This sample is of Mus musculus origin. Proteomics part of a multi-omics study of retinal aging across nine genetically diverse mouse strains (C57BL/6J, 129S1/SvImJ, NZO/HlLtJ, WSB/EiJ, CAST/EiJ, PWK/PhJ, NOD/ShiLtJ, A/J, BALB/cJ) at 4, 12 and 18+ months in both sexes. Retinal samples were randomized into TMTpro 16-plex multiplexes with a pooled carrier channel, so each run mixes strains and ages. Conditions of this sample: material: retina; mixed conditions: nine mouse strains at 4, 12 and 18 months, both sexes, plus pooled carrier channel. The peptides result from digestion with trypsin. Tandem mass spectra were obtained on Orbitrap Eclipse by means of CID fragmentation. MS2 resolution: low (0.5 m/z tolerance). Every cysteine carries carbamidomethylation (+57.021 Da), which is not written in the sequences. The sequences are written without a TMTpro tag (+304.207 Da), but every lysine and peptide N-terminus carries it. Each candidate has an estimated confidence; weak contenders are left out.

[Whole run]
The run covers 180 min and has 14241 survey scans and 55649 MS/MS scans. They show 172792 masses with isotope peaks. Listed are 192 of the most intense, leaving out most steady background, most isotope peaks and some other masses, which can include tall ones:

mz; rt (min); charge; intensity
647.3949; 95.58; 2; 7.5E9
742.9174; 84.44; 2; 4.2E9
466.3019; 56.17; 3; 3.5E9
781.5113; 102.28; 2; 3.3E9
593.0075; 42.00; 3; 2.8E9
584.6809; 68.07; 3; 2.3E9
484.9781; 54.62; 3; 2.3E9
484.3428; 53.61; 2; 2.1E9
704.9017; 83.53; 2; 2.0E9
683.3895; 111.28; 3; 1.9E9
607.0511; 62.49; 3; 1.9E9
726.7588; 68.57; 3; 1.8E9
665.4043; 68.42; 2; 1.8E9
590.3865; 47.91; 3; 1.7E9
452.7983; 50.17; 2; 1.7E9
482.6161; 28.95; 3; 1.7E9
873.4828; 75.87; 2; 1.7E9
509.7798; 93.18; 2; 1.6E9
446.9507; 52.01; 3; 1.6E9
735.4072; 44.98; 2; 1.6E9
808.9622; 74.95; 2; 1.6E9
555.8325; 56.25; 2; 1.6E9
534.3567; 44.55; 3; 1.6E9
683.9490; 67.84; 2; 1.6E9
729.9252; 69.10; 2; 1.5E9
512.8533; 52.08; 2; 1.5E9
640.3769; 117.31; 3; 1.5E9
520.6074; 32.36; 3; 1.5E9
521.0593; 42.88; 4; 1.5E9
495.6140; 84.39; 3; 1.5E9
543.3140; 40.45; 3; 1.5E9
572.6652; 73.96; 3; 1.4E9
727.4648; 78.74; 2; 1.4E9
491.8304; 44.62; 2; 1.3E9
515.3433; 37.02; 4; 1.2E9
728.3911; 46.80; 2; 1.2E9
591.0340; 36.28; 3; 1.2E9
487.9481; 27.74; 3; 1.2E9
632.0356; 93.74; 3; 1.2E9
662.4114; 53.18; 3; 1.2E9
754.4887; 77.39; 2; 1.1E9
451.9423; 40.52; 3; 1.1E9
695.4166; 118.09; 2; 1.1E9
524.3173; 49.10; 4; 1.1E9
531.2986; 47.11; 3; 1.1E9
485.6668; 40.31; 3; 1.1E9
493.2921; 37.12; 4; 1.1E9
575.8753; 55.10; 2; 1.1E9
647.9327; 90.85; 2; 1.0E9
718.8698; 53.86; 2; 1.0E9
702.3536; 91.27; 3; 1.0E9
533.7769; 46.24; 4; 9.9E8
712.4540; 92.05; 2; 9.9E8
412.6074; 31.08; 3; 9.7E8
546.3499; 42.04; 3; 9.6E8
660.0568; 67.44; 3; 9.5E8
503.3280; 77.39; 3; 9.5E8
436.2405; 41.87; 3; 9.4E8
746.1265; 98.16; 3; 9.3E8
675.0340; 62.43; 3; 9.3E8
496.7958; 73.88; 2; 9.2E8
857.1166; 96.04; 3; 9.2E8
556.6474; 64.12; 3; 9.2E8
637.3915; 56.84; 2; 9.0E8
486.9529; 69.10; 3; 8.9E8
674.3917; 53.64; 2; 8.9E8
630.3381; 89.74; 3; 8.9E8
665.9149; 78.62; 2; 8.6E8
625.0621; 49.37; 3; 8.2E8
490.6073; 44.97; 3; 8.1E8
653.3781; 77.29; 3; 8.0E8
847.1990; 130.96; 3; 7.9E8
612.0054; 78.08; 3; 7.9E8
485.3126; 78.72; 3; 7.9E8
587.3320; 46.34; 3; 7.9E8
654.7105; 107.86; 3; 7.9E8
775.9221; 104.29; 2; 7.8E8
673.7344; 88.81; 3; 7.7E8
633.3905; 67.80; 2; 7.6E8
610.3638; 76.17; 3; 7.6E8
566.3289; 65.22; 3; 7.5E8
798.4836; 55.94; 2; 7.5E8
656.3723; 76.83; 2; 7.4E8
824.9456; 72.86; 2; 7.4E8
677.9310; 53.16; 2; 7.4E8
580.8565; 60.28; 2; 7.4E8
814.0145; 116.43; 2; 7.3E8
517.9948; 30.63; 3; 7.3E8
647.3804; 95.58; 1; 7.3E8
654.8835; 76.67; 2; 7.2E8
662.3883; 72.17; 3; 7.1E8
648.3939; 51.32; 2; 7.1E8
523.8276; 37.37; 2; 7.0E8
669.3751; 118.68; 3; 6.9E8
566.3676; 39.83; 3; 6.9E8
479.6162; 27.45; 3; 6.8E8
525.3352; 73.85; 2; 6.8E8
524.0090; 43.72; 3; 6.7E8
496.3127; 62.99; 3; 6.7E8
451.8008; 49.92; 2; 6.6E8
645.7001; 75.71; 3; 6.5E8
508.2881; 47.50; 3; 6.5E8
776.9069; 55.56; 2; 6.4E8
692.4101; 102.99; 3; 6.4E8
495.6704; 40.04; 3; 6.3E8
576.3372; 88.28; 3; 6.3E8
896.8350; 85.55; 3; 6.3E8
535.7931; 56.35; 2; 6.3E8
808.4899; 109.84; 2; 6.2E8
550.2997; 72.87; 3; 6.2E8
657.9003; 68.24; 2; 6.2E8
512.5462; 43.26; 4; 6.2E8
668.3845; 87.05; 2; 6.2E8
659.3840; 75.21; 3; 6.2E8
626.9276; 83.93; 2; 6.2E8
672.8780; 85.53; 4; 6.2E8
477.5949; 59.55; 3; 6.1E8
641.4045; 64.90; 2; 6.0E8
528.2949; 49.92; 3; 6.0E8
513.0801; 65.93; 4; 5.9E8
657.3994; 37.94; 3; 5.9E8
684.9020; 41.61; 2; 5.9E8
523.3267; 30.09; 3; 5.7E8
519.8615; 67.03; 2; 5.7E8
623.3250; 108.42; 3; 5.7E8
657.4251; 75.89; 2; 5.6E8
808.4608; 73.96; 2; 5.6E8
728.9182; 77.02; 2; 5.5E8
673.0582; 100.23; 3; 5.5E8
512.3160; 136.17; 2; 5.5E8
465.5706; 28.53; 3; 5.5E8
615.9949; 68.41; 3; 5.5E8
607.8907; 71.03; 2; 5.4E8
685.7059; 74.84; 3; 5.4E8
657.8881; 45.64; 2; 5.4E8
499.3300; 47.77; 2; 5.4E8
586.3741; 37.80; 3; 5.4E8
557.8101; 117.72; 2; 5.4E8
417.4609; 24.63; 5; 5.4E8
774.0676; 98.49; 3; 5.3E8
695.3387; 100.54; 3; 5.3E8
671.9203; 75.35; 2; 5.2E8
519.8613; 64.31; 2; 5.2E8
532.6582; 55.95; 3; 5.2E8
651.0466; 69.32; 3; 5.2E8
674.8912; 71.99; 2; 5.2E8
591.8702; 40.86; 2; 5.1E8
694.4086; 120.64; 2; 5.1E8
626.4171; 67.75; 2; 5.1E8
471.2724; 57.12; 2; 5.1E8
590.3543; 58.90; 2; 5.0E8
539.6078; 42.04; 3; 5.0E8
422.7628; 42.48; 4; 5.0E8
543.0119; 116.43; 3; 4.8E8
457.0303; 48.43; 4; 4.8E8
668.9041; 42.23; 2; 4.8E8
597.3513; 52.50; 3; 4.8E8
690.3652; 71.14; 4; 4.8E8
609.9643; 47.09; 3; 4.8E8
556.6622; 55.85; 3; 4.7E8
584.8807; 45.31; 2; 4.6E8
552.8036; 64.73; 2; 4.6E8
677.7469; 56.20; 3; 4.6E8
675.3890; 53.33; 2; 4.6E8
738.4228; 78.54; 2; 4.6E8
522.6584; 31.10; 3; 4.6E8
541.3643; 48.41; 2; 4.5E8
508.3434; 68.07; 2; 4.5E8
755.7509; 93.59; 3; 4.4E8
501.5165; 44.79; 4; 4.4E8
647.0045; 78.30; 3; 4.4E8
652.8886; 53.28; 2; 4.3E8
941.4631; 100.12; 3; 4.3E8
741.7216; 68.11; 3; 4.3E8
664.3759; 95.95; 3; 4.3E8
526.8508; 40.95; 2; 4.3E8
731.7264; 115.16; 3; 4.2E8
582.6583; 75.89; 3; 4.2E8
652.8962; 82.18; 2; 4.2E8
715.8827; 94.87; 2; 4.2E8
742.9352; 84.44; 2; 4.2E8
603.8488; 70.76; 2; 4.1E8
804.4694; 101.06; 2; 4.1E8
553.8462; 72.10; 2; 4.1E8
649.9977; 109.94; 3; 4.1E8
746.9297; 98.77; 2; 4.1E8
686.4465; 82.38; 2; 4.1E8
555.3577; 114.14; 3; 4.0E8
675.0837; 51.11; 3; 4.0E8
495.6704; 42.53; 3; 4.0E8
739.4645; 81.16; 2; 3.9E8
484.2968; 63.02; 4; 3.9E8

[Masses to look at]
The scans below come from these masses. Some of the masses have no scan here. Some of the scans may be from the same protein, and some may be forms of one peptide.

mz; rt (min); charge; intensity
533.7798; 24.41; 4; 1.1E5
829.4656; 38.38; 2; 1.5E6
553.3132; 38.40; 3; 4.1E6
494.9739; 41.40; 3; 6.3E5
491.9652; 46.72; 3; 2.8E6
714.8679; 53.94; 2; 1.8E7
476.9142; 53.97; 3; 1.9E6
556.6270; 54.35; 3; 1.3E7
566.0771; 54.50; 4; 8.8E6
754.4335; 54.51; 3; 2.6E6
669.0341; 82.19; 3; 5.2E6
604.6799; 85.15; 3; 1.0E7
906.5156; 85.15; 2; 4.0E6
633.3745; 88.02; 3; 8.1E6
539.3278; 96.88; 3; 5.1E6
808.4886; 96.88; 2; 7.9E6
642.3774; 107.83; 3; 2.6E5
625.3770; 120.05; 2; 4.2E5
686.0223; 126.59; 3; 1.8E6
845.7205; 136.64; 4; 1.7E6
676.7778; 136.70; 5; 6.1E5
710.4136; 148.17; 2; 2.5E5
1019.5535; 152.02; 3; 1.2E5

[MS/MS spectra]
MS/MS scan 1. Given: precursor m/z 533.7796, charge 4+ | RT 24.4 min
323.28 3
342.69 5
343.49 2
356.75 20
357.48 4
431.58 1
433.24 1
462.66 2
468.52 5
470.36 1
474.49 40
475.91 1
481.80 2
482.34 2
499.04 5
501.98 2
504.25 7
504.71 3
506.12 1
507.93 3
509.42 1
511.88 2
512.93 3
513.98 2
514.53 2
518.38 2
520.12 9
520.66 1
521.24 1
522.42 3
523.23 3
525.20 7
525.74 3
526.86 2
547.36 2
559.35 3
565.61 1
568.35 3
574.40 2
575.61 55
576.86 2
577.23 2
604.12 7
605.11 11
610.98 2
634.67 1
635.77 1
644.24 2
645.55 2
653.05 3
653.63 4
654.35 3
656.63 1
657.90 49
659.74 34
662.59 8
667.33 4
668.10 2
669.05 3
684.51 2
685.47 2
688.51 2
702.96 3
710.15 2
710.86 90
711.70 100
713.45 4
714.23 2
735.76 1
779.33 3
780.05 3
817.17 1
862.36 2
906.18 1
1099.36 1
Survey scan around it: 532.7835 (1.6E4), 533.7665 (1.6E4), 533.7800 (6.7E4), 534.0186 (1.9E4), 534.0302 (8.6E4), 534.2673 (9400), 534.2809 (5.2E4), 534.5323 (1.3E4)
Peak assignments: no ion series assigned
Match: none found

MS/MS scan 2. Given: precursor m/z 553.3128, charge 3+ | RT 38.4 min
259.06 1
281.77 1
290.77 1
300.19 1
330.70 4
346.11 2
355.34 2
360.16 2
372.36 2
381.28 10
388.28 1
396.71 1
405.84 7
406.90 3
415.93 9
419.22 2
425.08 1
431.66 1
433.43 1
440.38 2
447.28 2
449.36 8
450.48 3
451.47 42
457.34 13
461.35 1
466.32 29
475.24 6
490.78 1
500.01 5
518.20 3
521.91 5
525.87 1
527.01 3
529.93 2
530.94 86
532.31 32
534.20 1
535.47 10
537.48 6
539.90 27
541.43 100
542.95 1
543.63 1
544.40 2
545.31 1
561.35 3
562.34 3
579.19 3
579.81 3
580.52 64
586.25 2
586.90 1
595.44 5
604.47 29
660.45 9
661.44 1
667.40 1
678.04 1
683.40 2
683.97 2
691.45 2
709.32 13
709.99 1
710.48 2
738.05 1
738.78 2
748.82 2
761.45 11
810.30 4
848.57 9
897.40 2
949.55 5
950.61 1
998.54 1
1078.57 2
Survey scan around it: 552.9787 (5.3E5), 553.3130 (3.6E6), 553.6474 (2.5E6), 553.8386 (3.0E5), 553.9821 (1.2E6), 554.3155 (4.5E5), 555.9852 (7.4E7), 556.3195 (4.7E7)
Peak assignments: 451.47: y1 +K, 580.52: y2 +E, 709.32: y3 +E, 355.34: y3(2+), 810.30: y4 +T, 405.84: y4(2+), 897.40: y5 +S, 449.36: y5(2+), 500.01: y6(2+) +T, 561.35: b2 +QQ, 660.45: b3 +V, 761.45: b4 +T, 381.28: b4(2+), 848.57: b5 +S, 949.55: b6 +T, 475.24: b6(2+), 539.90: b7(2+) +E, 562.34: y2-H2O, 544.40: b2-NH3, 415.93: b5-H2O(2+), 466.32: b6-H2O(2+), 530.94: b7-H2O(2+), 595.44: b8-H2O(2+), 604.47: b8(2+) or y8-H2O(2+), 661.44: b3 13C, 950.61: b6 13C
Match: QQVTSTEEK (prob. 99%)

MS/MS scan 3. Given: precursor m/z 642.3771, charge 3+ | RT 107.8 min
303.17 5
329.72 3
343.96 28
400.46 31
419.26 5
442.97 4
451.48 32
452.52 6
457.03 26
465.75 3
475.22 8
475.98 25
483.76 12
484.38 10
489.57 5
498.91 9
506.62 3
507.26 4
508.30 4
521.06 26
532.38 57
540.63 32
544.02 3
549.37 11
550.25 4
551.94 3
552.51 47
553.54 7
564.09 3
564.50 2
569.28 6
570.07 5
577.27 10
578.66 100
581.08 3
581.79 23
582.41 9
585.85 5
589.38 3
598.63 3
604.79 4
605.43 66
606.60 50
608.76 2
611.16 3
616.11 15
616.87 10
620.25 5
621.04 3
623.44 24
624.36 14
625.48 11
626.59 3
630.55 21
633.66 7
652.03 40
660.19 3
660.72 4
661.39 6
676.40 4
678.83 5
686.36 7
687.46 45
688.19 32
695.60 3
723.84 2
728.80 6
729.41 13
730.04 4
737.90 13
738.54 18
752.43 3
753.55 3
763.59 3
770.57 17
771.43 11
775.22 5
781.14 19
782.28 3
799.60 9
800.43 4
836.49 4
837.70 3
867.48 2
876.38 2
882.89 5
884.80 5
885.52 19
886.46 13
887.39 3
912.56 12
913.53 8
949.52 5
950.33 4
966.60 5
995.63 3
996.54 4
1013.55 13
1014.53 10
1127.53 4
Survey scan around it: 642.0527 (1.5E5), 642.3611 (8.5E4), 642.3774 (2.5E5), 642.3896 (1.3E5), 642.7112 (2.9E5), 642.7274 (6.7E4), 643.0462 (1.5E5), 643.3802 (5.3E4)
Peak assignments: 451.48: y1 +K, 552.51: y2 +T, 623.44: y3 +A, 770.57: y4 +F, 885.52: y5 +D, 1013.55: y6 +Q, 549.37: b2 +ML, 686.36: b3 +H, 343.96: b3(2+), 799.60: b4 +L, 400.46: b4(2+), 912.56: b5 +I, 457.03: b5(2+), 521.06: b6(2+) +Q, 578.66: b7(2+) +D, 652.03: b8(2+) +F, 687.46: b9(2+) +A, 737.90: b10(2+) +T, 452.52: y1 13C, 550.25: b2 13C, 553.54: y2 13C, 771.43: y4 13C, 800.43: b4 13C, 886.46: y5 13C, 913.53: b5 13C, 1014.53: y6 13C
Match: MLHLIQDFATK (prob. 99%)

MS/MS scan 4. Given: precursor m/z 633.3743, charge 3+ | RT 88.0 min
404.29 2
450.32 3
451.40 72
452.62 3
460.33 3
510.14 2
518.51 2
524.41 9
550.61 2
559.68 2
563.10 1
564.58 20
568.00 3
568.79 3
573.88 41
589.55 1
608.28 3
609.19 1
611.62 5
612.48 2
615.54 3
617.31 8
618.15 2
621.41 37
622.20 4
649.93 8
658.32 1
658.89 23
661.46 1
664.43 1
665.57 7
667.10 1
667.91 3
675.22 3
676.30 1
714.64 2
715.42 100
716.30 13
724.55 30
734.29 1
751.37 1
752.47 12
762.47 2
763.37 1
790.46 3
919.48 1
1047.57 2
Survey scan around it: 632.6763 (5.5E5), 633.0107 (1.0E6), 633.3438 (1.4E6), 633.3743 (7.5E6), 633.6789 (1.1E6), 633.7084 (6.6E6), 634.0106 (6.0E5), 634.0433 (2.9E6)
Peak assignments: 451.40: y1 +K, 564.58: y2 +L, 665.57: y3 +T, 752.47: y4 +S, 790.46: b5, 460.33: b6(2+) +E, 1047.57: b7 +Q, 524.41: b7(2+), 573.88: b8(2+) +V, 617.31: b9(2+) +S, 667.91: b10(2+) +T, 724.55: b11(2+) +L, 658.89: b10-H2O(2+), 715.42: b11-H2O(2+)
Match: VSGLEEQVSTLK (prob. 99%)

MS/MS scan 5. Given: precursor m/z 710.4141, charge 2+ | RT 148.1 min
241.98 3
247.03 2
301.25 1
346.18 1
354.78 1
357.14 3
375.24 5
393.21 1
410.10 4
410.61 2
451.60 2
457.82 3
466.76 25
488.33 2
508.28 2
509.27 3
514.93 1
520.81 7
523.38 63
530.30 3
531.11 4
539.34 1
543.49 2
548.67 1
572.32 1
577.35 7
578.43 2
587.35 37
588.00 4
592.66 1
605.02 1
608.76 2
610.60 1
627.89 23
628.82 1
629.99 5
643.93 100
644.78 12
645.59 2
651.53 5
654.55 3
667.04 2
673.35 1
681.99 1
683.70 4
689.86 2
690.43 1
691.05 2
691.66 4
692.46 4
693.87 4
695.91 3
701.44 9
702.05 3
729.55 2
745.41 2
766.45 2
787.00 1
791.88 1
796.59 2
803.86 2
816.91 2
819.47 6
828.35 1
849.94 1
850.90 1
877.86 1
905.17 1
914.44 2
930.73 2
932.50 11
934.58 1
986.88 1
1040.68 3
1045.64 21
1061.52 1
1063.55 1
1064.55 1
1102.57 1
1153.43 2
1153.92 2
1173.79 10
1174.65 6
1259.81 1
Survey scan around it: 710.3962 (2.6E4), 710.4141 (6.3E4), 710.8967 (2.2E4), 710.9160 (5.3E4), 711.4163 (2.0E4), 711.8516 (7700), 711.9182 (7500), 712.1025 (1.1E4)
Peak assignments: 375.24: y3 +QID, 729.55: y6 +QLL, 819.47: b4, 932.50: b5 +L, 1045.64: b6 +L, 1173.79: b7 +Q, 357.14: y3-H2O, 701.44: precursor-H2O(2+), 1174.65: b7 13C
Match: CILQLLQID (prob. 90%)

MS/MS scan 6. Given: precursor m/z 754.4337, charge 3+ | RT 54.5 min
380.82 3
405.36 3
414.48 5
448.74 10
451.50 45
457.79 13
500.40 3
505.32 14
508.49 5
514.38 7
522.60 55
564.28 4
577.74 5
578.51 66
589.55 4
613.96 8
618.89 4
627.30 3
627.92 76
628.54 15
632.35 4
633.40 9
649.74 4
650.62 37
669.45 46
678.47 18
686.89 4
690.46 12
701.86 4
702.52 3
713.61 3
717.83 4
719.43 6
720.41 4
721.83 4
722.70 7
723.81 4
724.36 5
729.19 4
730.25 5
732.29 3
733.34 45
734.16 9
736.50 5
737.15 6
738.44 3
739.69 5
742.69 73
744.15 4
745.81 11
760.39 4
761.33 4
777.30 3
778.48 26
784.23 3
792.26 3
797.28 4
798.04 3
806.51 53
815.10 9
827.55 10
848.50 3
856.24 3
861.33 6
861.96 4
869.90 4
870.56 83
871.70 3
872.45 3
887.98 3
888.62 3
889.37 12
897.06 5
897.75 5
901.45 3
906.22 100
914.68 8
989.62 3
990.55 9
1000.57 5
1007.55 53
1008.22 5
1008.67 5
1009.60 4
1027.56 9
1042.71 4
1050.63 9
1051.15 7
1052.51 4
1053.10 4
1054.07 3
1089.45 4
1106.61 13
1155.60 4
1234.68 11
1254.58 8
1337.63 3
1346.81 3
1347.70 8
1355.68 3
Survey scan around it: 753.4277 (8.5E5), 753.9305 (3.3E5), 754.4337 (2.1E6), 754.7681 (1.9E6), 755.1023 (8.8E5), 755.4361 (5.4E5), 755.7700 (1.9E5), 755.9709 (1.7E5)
Peak assignments: 451.50: y1 +K, 522.60: y2 +A, 650.62: y3 +Q, 778.48: y4 +Q, 1007.55: y6 +TQ, 1106.61: y7 +V, 1234.68: y8 +Q, 1347.70: y9 +L, 690.46: b4, 827.55: b5 +H, 914.68: b6 +S, 457.79: b6(2+), 1027.56: b7 +L, 1155.60: b8 +Q, 578.51: b8(2+), 1254.58: b9 +V, 627.92: b9(2+), 1355.68: b10 +T, 678.47: b10(2+), 742.69: b11(2+) +Q, 806.51: b12(2+) +Q, 870.56: b13(2+) +Q, 906.22: b14(2+) +A, 633.40: y3-NH3, 989.62: y6-H2O, 990.55: y6-NH3, 669.45: b10-H2O(2+), 733.34: b11-H2O(2+), 505.32: y2-NH3 or b7-H2O(2+)
Match: GNLTHSLQVTQQQAK (prob. 99%)

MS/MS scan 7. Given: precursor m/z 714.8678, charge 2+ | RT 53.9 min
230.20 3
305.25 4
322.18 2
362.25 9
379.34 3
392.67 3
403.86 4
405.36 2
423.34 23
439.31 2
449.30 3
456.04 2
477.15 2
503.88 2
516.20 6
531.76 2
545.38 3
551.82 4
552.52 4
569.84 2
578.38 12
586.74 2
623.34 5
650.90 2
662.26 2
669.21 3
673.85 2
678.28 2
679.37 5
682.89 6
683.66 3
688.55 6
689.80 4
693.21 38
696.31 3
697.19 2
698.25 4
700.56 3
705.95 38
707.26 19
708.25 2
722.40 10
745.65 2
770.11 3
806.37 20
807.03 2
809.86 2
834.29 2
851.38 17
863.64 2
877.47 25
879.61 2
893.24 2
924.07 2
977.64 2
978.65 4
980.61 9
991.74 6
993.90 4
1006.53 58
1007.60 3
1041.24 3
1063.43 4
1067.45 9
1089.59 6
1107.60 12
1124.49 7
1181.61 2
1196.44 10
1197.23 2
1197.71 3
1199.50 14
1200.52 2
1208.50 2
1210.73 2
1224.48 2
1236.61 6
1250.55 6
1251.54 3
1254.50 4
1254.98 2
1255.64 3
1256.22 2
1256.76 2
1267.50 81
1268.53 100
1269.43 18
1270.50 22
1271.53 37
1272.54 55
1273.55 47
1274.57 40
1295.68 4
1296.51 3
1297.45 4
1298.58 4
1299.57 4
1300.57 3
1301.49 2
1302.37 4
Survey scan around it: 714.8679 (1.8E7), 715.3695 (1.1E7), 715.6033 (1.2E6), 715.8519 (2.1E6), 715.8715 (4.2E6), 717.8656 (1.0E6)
Peak assignments: 322.18: y2 +FR, 423.34: y3 +T, 623.34: y5 +AE, 722.40: y6 +V, 851.38: y7 +E, 980.61: y8 +E, 1067.45: y9 +S, 362.25: b1 +G, 449.30: b2 +S, 578.38: b3 +E, 707.26: b4 +E, 806.37: b5 +V, 877.47: b6 +A, 1006.53: b7 +E, 1107.60: b8 +T, 1254.50: b9 +F, 305.25: y2-NH3, 1089.59: b8-H2O, 1236.61: b9-H2O, 679.37: a4, 705.95: precursor-H2O(2+), 708.25: b4 13C, 1007.60: b7 13C
Match: GSEEVAETFR (prob. 99%)

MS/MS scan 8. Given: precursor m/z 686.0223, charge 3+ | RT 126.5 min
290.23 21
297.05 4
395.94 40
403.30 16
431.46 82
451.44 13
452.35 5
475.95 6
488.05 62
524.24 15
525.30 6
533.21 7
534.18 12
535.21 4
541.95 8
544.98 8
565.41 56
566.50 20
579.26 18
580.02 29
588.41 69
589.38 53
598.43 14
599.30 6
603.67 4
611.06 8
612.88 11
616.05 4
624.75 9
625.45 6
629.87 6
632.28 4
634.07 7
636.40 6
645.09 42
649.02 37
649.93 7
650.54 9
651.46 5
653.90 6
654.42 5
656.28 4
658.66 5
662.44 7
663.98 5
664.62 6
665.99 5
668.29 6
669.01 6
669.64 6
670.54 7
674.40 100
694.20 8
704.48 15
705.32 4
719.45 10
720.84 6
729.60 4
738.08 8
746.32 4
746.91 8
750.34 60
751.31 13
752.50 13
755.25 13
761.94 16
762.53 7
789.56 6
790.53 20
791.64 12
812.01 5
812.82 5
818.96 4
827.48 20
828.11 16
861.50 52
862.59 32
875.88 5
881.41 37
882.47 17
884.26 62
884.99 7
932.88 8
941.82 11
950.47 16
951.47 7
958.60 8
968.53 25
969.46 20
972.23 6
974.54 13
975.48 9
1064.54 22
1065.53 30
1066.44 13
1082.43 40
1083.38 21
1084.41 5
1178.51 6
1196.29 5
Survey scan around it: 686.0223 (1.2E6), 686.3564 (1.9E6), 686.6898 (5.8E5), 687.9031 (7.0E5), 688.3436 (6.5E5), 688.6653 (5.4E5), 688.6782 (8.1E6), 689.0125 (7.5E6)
Peak assignments: 290.23: y2 +DR, 403.30: y3 +L, 534.18: y4 +M, 750.34: y6 +TD, 881.41: y7 +M, 968.53: y8 +S, 1082.43: y9 +N, 541.95: y9(2+), 598.43: y10(2+) +L, 746.32: y14(2+), 565.41: b2 +FI, 662.44: b3 +P, 719.45: b4 +G, 790.53: b5 +A, 395.94: b5(2+), 861.50: b6 +A, 431.46: b6(2+), 974.54: b7 +L, 544.98: b8(2+) +N, 588.41: b9(2+) +S, 653.90: b10(2+) +M, 704.48: b11(2+) +T, 761.94: b12(2+) +D, 827.48: b13(2+) +M, 884.26: b14(2+) +L, 941.82: b15(2+) +D, 632.28: y5-NH3, 950.47: y8-H2O, 1178.51: y10-NH3, 645.09: b10-H2O(2+), 535.21: y4 13C, 566.50: b2 13C, 751.31: y6 13C, 791.64: b5 13C, 862.59: b6 13C, 882.47: y7 13C, 951.47: y8-H2O 13C, 975.48: b7 13C, 1083.38: y9 13C
Match: FIPGAALNSMTDMLDR (prob. 99%)

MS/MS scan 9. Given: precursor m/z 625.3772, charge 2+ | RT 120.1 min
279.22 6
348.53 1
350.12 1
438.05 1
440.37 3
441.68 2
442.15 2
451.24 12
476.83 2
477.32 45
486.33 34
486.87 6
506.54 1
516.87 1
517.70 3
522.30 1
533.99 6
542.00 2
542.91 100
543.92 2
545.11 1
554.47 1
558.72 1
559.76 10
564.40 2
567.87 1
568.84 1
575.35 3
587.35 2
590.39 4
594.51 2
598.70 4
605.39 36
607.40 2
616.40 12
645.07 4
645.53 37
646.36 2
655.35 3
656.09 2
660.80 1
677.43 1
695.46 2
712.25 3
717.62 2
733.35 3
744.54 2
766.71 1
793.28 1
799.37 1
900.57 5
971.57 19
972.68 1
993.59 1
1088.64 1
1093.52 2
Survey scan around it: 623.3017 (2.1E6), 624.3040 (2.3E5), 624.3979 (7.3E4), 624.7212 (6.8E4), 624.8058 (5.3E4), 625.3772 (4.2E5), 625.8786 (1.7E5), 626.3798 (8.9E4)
Peak assignments: 279.22: y2 +LF, 451.24: y4 +TA, 605.39: y6 +PG, 733.35: y7 +Q, 645.53: b3 +VLQ, 900.57: b6 +PGT, 971.57: b7 +A, 587.35: y6-H2O, 616.40: precursor-H2O(2+), 646.36: b3 13C, 972.68: b7 13C
Match: VLQPGTALF (prob. 98%)

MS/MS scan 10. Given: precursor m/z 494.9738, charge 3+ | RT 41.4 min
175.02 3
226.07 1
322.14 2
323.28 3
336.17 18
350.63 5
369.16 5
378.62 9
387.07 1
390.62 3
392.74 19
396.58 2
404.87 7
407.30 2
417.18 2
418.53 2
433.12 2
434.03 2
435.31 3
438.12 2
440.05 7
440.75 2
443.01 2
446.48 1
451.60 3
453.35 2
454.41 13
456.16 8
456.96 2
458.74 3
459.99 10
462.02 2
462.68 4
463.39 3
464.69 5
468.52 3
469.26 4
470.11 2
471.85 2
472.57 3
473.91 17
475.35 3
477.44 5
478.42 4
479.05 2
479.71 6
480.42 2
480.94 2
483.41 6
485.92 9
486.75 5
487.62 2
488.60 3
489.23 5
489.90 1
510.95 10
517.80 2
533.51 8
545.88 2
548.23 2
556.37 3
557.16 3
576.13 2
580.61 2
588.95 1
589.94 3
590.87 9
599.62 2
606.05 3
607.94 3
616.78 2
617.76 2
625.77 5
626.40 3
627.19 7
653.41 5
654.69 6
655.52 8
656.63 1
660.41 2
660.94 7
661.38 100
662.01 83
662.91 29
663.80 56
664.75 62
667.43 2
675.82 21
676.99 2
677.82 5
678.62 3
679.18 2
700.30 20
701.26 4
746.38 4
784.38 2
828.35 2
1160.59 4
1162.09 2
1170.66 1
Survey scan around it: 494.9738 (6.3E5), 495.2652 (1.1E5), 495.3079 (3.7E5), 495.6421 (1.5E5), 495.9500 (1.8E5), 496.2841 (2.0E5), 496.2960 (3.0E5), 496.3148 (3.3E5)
Peak assignments: 175.02: y1 +R, 746.38: y6, 454.41: b3(2+) +KAV, 510.95: b4(2+) +L, 590.87: b5(2+) +C
Match: KAVLCQR (prob. 90%)

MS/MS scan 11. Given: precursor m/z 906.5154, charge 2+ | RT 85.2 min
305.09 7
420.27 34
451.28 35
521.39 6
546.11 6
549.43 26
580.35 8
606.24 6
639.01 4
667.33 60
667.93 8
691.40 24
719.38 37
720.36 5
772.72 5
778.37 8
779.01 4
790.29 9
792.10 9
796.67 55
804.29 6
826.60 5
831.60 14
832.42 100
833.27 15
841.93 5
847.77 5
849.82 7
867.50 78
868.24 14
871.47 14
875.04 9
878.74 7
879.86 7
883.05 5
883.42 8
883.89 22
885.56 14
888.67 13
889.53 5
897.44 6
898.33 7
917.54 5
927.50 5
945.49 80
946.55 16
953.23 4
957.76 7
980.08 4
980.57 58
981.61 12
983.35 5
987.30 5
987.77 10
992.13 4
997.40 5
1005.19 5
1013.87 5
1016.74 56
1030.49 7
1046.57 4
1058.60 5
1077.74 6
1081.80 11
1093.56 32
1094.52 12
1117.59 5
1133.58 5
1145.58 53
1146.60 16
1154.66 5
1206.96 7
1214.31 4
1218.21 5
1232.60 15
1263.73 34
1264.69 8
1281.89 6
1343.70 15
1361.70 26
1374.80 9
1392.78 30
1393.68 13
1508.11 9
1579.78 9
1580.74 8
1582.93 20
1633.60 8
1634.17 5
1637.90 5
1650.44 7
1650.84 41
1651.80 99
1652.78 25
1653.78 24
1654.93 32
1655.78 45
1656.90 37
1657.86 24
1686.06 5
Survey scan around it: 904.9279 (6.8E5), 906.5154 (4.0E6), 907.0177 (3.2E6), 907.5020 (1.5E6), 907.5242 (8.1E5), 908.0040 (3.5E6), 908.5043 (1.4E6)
Peak assignments: 451.28: y1 +K, 580.35: y2 +E, 667.33: y3 +S, 867.50: y5 +AE, 980.57: y6 +L, 1093.56: y7 +L, 1263.73: y9 +GL, 1392.78: y10 +E, 420.27: b1 +D, 549.43: b2 +E, 606.24: b3 +G, 719.38: b4 +L, 832.42: b5 +L, 945.49: b6 +L, 1145.58: b8 +AE, 1232.60: b9 +S, 1361.70: b10 +E, 778.37: y4-H2O, 1374.80: y10-H2O, 927.50: b6-H2O, 1343.70: b10-H2O, 521.39: a2, 691.40: a4, 917.54: a6, 1117.59: a8, 720.36: b4 13C, 833.27: b5 13C, 946.55: b6 13C, 981.61: y6 13C, 1094.52: y7 13C, 1146.60: b8 13C, 1264.69: y9 13C, 1393.68: y10 13C
Match: DEGLLLAESEK (prob. 99%)

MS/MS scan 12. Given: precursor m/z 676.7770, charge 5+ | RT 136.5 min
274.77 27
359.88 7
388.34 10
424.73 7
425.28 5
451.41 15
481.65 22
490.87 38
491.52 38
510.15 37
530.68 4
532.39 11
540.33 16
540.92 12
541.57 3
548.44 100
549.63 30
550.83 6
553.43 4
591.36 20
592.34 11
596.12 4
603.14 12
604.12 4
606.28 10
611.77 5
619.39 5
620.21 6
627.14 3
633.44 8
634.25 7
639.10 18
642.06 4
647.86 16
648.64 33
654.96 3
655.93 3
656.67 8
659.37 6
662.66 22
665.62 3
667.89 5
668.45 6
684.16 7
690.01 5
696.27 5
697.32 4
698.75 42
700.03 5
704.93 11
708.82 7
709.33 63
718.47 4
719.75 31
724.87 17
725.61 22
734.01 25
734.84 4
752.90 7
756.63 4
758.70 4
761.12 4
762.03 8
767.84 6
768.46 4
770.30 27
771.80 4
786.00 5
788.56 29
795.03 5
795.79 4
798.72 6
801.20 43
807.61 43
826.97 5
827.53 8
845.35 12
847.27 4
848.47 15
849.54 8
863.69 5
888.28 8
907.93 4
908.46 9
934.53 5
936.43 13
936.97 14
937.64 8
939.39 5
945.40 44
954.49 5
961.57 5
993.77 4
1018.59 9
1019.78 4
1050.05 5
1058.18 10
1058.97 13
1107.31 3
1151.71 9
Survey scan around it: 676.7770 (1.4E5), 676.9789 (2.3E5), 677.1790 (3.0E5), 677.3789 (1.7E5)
Peak assignments: 451.41: y1 +K, 548.44: y2 +P, 274.77: y2(2+), 490.87: y3(2+) +K, 662.66: y11(3+), 788.56: y14(3+) +YLT, 888.28: y17(3+) +ELG, 606.28: b3 +ETA, 848.47: b5 +IE, 961.57: b6 +L, 1018.59: b7 +G, 698.75: b10(2+) +YLT, 936.43: b14(2+), 1058.18: b16(2+) +DE, 734.01: b11(2+) or y13(3+), 549.63: y2 13C, 849.54: b5 13C, 1019.78: b7 13C
Match: ETAIELGYLTAEQFDEWVKPK (prob. 99%)

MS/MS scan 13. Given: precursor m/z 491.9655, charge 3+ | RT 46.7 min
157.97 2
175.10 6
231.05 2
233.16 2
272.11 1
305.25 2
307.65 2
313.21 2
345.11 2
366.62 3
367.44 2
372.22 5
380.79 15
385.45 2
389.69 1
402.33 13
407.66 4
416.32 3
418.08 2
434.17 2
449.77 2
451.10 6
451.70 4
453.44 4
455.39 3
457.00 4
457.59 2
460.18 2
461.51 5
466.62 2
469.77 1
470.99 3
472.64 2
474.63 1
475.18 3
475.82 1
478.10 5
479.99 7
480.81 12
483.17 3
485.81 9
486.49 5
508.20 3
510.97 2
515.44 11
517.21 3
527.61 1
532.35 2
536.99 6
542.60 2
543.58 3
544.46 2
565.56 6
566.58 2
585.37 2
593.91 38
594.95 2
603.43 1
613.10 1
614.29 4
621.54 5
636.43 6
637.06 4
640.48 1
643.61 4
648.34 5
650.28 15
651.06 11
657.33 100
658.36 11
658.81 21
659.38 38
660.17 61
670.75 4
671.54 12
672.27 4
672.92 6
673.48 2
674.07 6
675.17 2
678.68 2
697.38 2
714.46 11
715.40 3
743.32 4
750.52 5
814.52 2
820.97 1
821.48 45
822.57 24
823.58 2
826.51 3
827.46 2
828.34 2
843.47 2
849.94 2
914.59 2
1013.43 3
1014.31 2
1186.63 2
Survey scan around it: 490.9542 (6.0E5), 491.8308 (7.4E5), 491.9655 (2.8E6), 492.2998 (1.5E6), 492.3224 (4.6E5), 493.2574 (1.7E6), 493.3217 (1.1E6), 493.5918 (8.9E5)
Peak assignments: 175.10: y1 +R, 402.33: y4 +GGL, 515.44: y5 +L, 643.61: y6 +Q, 714.46: y7 +A, 461.51: b1 +R, 380.79: b4(2+) +VAE, 416.32: b5(2+) +A, 536.99: b7(2+) +QL, 565.56: b8(2+) +G, 593.91: b9(2+) +G, 650.28: b10(2+) +L, 532.35: a2, 715.40: y7 13C
Match: RVAEAQLGGLR (prob. 99%)

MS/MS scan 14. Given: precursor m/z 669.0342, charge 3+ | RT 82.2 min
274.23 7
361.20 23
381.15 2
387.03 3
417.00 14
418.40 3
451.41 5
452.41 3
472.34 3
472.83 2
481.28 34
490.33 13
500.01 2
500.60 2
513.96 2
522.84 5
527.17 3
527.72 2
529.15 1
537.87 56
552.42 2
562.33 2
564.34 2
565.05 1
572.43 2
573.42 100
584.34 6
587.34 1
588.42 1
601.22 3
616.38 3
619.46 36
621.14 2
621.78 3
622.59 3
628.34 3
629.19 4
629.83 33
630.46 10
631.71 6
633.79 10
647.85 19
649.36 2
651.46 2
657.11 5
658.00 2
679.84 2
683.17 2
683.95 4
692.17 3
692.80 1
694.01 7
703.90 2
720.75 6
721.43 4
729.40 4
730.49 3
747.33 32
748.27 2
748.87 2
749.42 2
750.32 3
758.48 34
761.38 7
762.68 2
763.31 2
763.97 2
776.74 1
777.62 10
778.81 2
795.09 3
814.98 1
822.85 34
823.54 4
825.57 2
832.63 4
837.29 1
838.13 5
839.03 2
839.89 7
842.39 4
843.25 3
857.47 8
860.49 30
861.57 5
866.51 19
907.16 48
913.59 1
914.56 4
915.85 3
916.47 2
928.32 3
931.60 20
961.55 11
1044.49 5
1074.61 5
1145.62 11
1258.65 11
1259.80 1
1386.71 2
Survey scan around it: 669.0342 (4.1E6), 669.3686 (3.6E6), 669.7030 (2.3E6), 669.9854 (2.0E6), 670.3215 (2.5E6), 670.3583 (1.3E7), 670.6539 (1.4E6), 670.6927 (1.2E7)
Peak assignments: 274.23: y2 +VR, 361.20: y3 +S, 490.33: y4 +E, 619.46: y5 +E, 747.33: y6 +Q, 860.49: y7 +L, 931.60: y8 +A, 1044.49: y9 +L, 522.84: y9(2+), 418.40: b1 +L, 761.38: b5, 832.63: b6 +A, 417.00: b6(2+), 961.55: b7 +E, 481.28: b7(2+), 1074.61: b8 +L, 537.87: b8(2+), 1145.62: b9 +A, 573.42: b9(2+), 1258.65: b10 +L, 629.83: b10(2+), 694.01: b11(2+) +Q, 758.48: b12(2+) +E, 822.85: b13(2+) +E, 866.51: b14(2+) +S, 729.40: y6-H2O, 907.16: b15-H2O(2+), 748.27: y6 13C, 861.57: y7 13C, 1259.80: b10 13C
Match: LSGAQAELALQEESVR (prob. 99%)

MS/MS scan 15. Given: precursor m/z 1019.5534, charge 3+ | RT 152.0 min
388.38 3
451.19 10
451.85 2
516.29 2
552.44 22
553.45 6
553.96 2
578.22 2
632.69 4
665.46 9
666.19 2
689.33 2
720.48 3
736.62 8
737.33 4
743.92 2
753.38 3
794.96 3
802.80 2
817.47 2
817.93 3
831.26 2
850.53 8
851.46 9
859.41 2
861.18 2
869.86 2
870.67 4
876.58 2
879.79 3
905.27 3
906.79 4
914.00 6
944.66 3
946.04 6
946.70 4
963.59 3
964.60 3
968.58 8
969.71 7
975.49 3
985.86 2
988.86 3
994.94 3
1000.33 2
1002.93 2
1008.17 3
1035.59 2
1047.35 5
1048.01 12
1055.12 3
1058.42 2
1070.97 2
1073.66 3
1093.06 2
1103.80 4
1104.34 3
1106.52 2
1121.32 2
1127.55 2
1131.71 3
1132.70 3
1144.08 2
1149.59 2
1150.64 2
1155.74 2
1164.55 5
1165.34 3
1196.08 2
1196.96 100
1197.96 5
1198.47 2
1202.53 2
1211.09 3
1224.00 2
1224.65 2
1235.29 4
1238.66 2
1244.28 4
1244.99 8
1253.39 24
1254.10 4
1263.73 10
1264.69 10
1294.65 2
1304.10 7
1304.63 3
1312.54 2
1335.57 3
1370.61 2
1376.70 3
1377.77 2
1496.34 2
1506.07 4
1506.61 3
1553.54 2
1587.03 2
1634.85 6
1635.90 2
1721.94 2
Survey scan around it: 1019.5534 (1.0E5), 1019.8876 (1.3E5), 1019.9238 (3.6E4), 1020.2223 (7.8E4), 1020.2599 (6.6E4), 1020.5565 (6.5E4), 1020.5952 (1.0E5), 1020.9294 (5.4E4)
Peak assignments: 451.19: y1 +K, 552.44: y2 +T, 665.46: y3 +I, 736.62: y4 +A, 850.53: y5 +N, 963.59: y6 +L, 1149.59: y8 +DA, 968.58: b6, 1164.55: b8 +PV, 1263.73: b9 +V, 1376.70: b10 +L, 1634.85: b12 +EE, 1721.94: b13 +S, 1048.01: b16(2+) +WDA, 1196.96: b19(2+) +LNA, 1253.39: b20(2+) +I, 1131.71: y8-H2O, 553.45: y2 13C, 1150.64: y8 13C, 1264.69: b9 13C, 1377.77: b10 13C, 1635.90: b12 13C
Match: LFNDSSPVVLEESWDALNAITK (prob. 99%)

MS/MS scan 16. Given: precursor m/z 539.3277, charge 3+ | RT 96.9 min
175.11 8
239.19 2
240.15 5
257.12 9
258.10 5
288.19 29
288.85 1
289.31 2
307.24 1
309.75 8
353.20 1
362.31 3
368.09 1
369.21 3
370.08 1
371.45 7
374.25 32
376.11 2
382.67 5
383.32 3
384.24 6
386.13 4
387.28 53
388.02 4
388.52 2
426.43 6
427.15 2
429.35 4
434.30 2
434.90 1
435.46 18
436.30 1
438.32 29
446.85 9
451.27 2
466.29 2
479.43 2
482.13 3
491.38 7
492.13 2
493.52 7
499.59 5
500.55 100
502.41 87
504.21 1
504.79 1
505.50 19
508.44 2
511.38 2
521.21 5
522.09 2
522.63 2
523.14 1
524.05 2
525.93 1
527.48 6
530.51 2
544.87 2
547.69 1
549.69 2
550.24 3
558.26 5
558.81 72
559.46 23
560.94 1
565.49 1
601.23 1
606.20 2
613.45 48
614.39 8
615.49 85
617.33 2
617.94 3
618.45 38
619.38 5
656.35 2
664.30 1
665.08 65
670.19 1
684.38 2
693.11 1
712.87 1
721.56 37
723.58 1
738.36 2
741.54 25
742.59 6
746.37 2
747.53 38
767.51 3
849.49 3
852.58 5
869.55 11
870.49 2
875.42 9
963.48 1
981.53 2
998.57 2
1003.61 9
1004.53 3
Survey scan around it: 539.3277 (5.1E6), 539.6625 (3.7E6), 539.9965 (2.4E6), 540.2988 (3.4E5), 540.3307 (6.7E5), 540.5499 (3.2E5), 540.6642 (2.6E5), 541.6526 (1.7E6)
Peak assignments: 175.11: y1 +R, 288.19: y2 +L, 387.28: y3 +V, 613.45: y5 +IL, 741.54: y6 +Q, 371.45: y6(2+), 869.55: y7 +Q, 435.46: y7(2+), 505.50: b2 +EA, 618.45: b3 +L, 747.53: b4 +E, 374.25: b4(2+), 875.42: b5 +Q, 438.32: b5(2+), 1003.61: b6 +Q, 502.41: b6(2+), 558.81: b7(2+) +I, 615.49: b8(2+) +L, 665.08: b9(2+) +V, 721.56: b10(2+) +L, 852.58: y7-NH3, 614.39: y5 13C, 619.38: b3 13C, 742.59: y6 13C, 870.49: y7 13C, 1004.53: b6 13C
Match: EALEQQILVLR (prob. 99%)

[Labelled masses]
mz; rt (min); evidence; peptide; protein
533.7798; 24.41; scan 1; no label; -
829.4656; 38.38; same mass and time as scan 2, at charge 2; QQVTSTEEK; Crocc
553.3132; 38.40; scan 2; QQVTSTEEK; Crocc
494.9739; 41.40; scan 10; KAVLCQR; Rabif
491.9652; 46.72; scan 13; RVAEAQLGGLR; Crocc
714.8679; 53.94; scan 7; GSEEVAETFR; Bcat1
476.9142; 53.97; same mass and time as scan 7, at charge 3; GSEEVAETFR; Bcat1
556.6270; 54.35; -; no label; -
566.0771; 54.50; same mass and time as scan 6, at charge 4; GNLTHSLQVTQQQAK; Crocc
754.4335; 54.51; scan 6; GNLTHSLQVTQQQAK; Crocc
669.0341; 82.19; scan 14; LSGAQAELALQEESVR; Crocc
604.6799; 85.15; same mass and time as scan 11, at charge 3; DEGLLLAESEK; Crocc
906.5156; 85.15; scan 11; DEGLLLAESEK; Crocc
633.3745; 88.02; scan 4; VSGLEEQVSTLK; Crocc
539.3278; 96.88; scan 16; EALEQQILVLR; Crocc
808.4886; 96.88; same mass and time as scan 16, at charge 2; EALEQQILVLR; Crocc
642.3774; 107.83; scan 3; MLHLIQDFATK; Iars2
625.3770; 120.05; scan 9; VLQPGTALF; Rabif
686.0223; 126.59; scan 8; FIPGAALNSMTDMLDR; Iars2
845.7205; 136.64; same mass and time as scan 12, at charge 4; ETAIELGYLTAEQFDEWVKPK; Fh
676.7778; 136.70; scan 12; ETAIELGYLTAEQFDEWVKPK; Fh
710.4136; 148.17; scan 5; CILQLLQID; Bcat1
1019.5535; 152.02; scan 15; LFNDSSPVVLEESWDALNAITK; Gcn1

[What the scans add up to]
- Scans 2, 4, 6, 11, 13, 14 and 16: 7 peptides of Rootletin (Crocc, Q8CJ40). These scans cover residues 607-621, 817-827, 954-962, 1051-1061, 1428-1438, 1567-1582 and 1975-1986 of its 2009 residues.
- Scans 3 and 8: 2 peptides of Isoleucine--tRNA ligase, mitochondrial (Iars2, Q8BIJ6). These scans cover residues 501-516 and 759-769 of its 1012 residues.
- Scans 5 and 7: 2 peptides of Branched-chain-amino-acid aminotransferase, cytosolic (Bcat1, P24288). These scans cover residues 17-26 and 140-148 of its 386 residues.
- Scans 9 and 10: 2 peptides of Guanine nucleotide exchange factor MSS4 (Rabif, Q91X96). These scans cover residues 19-25 and 30-38 of its 123 residues.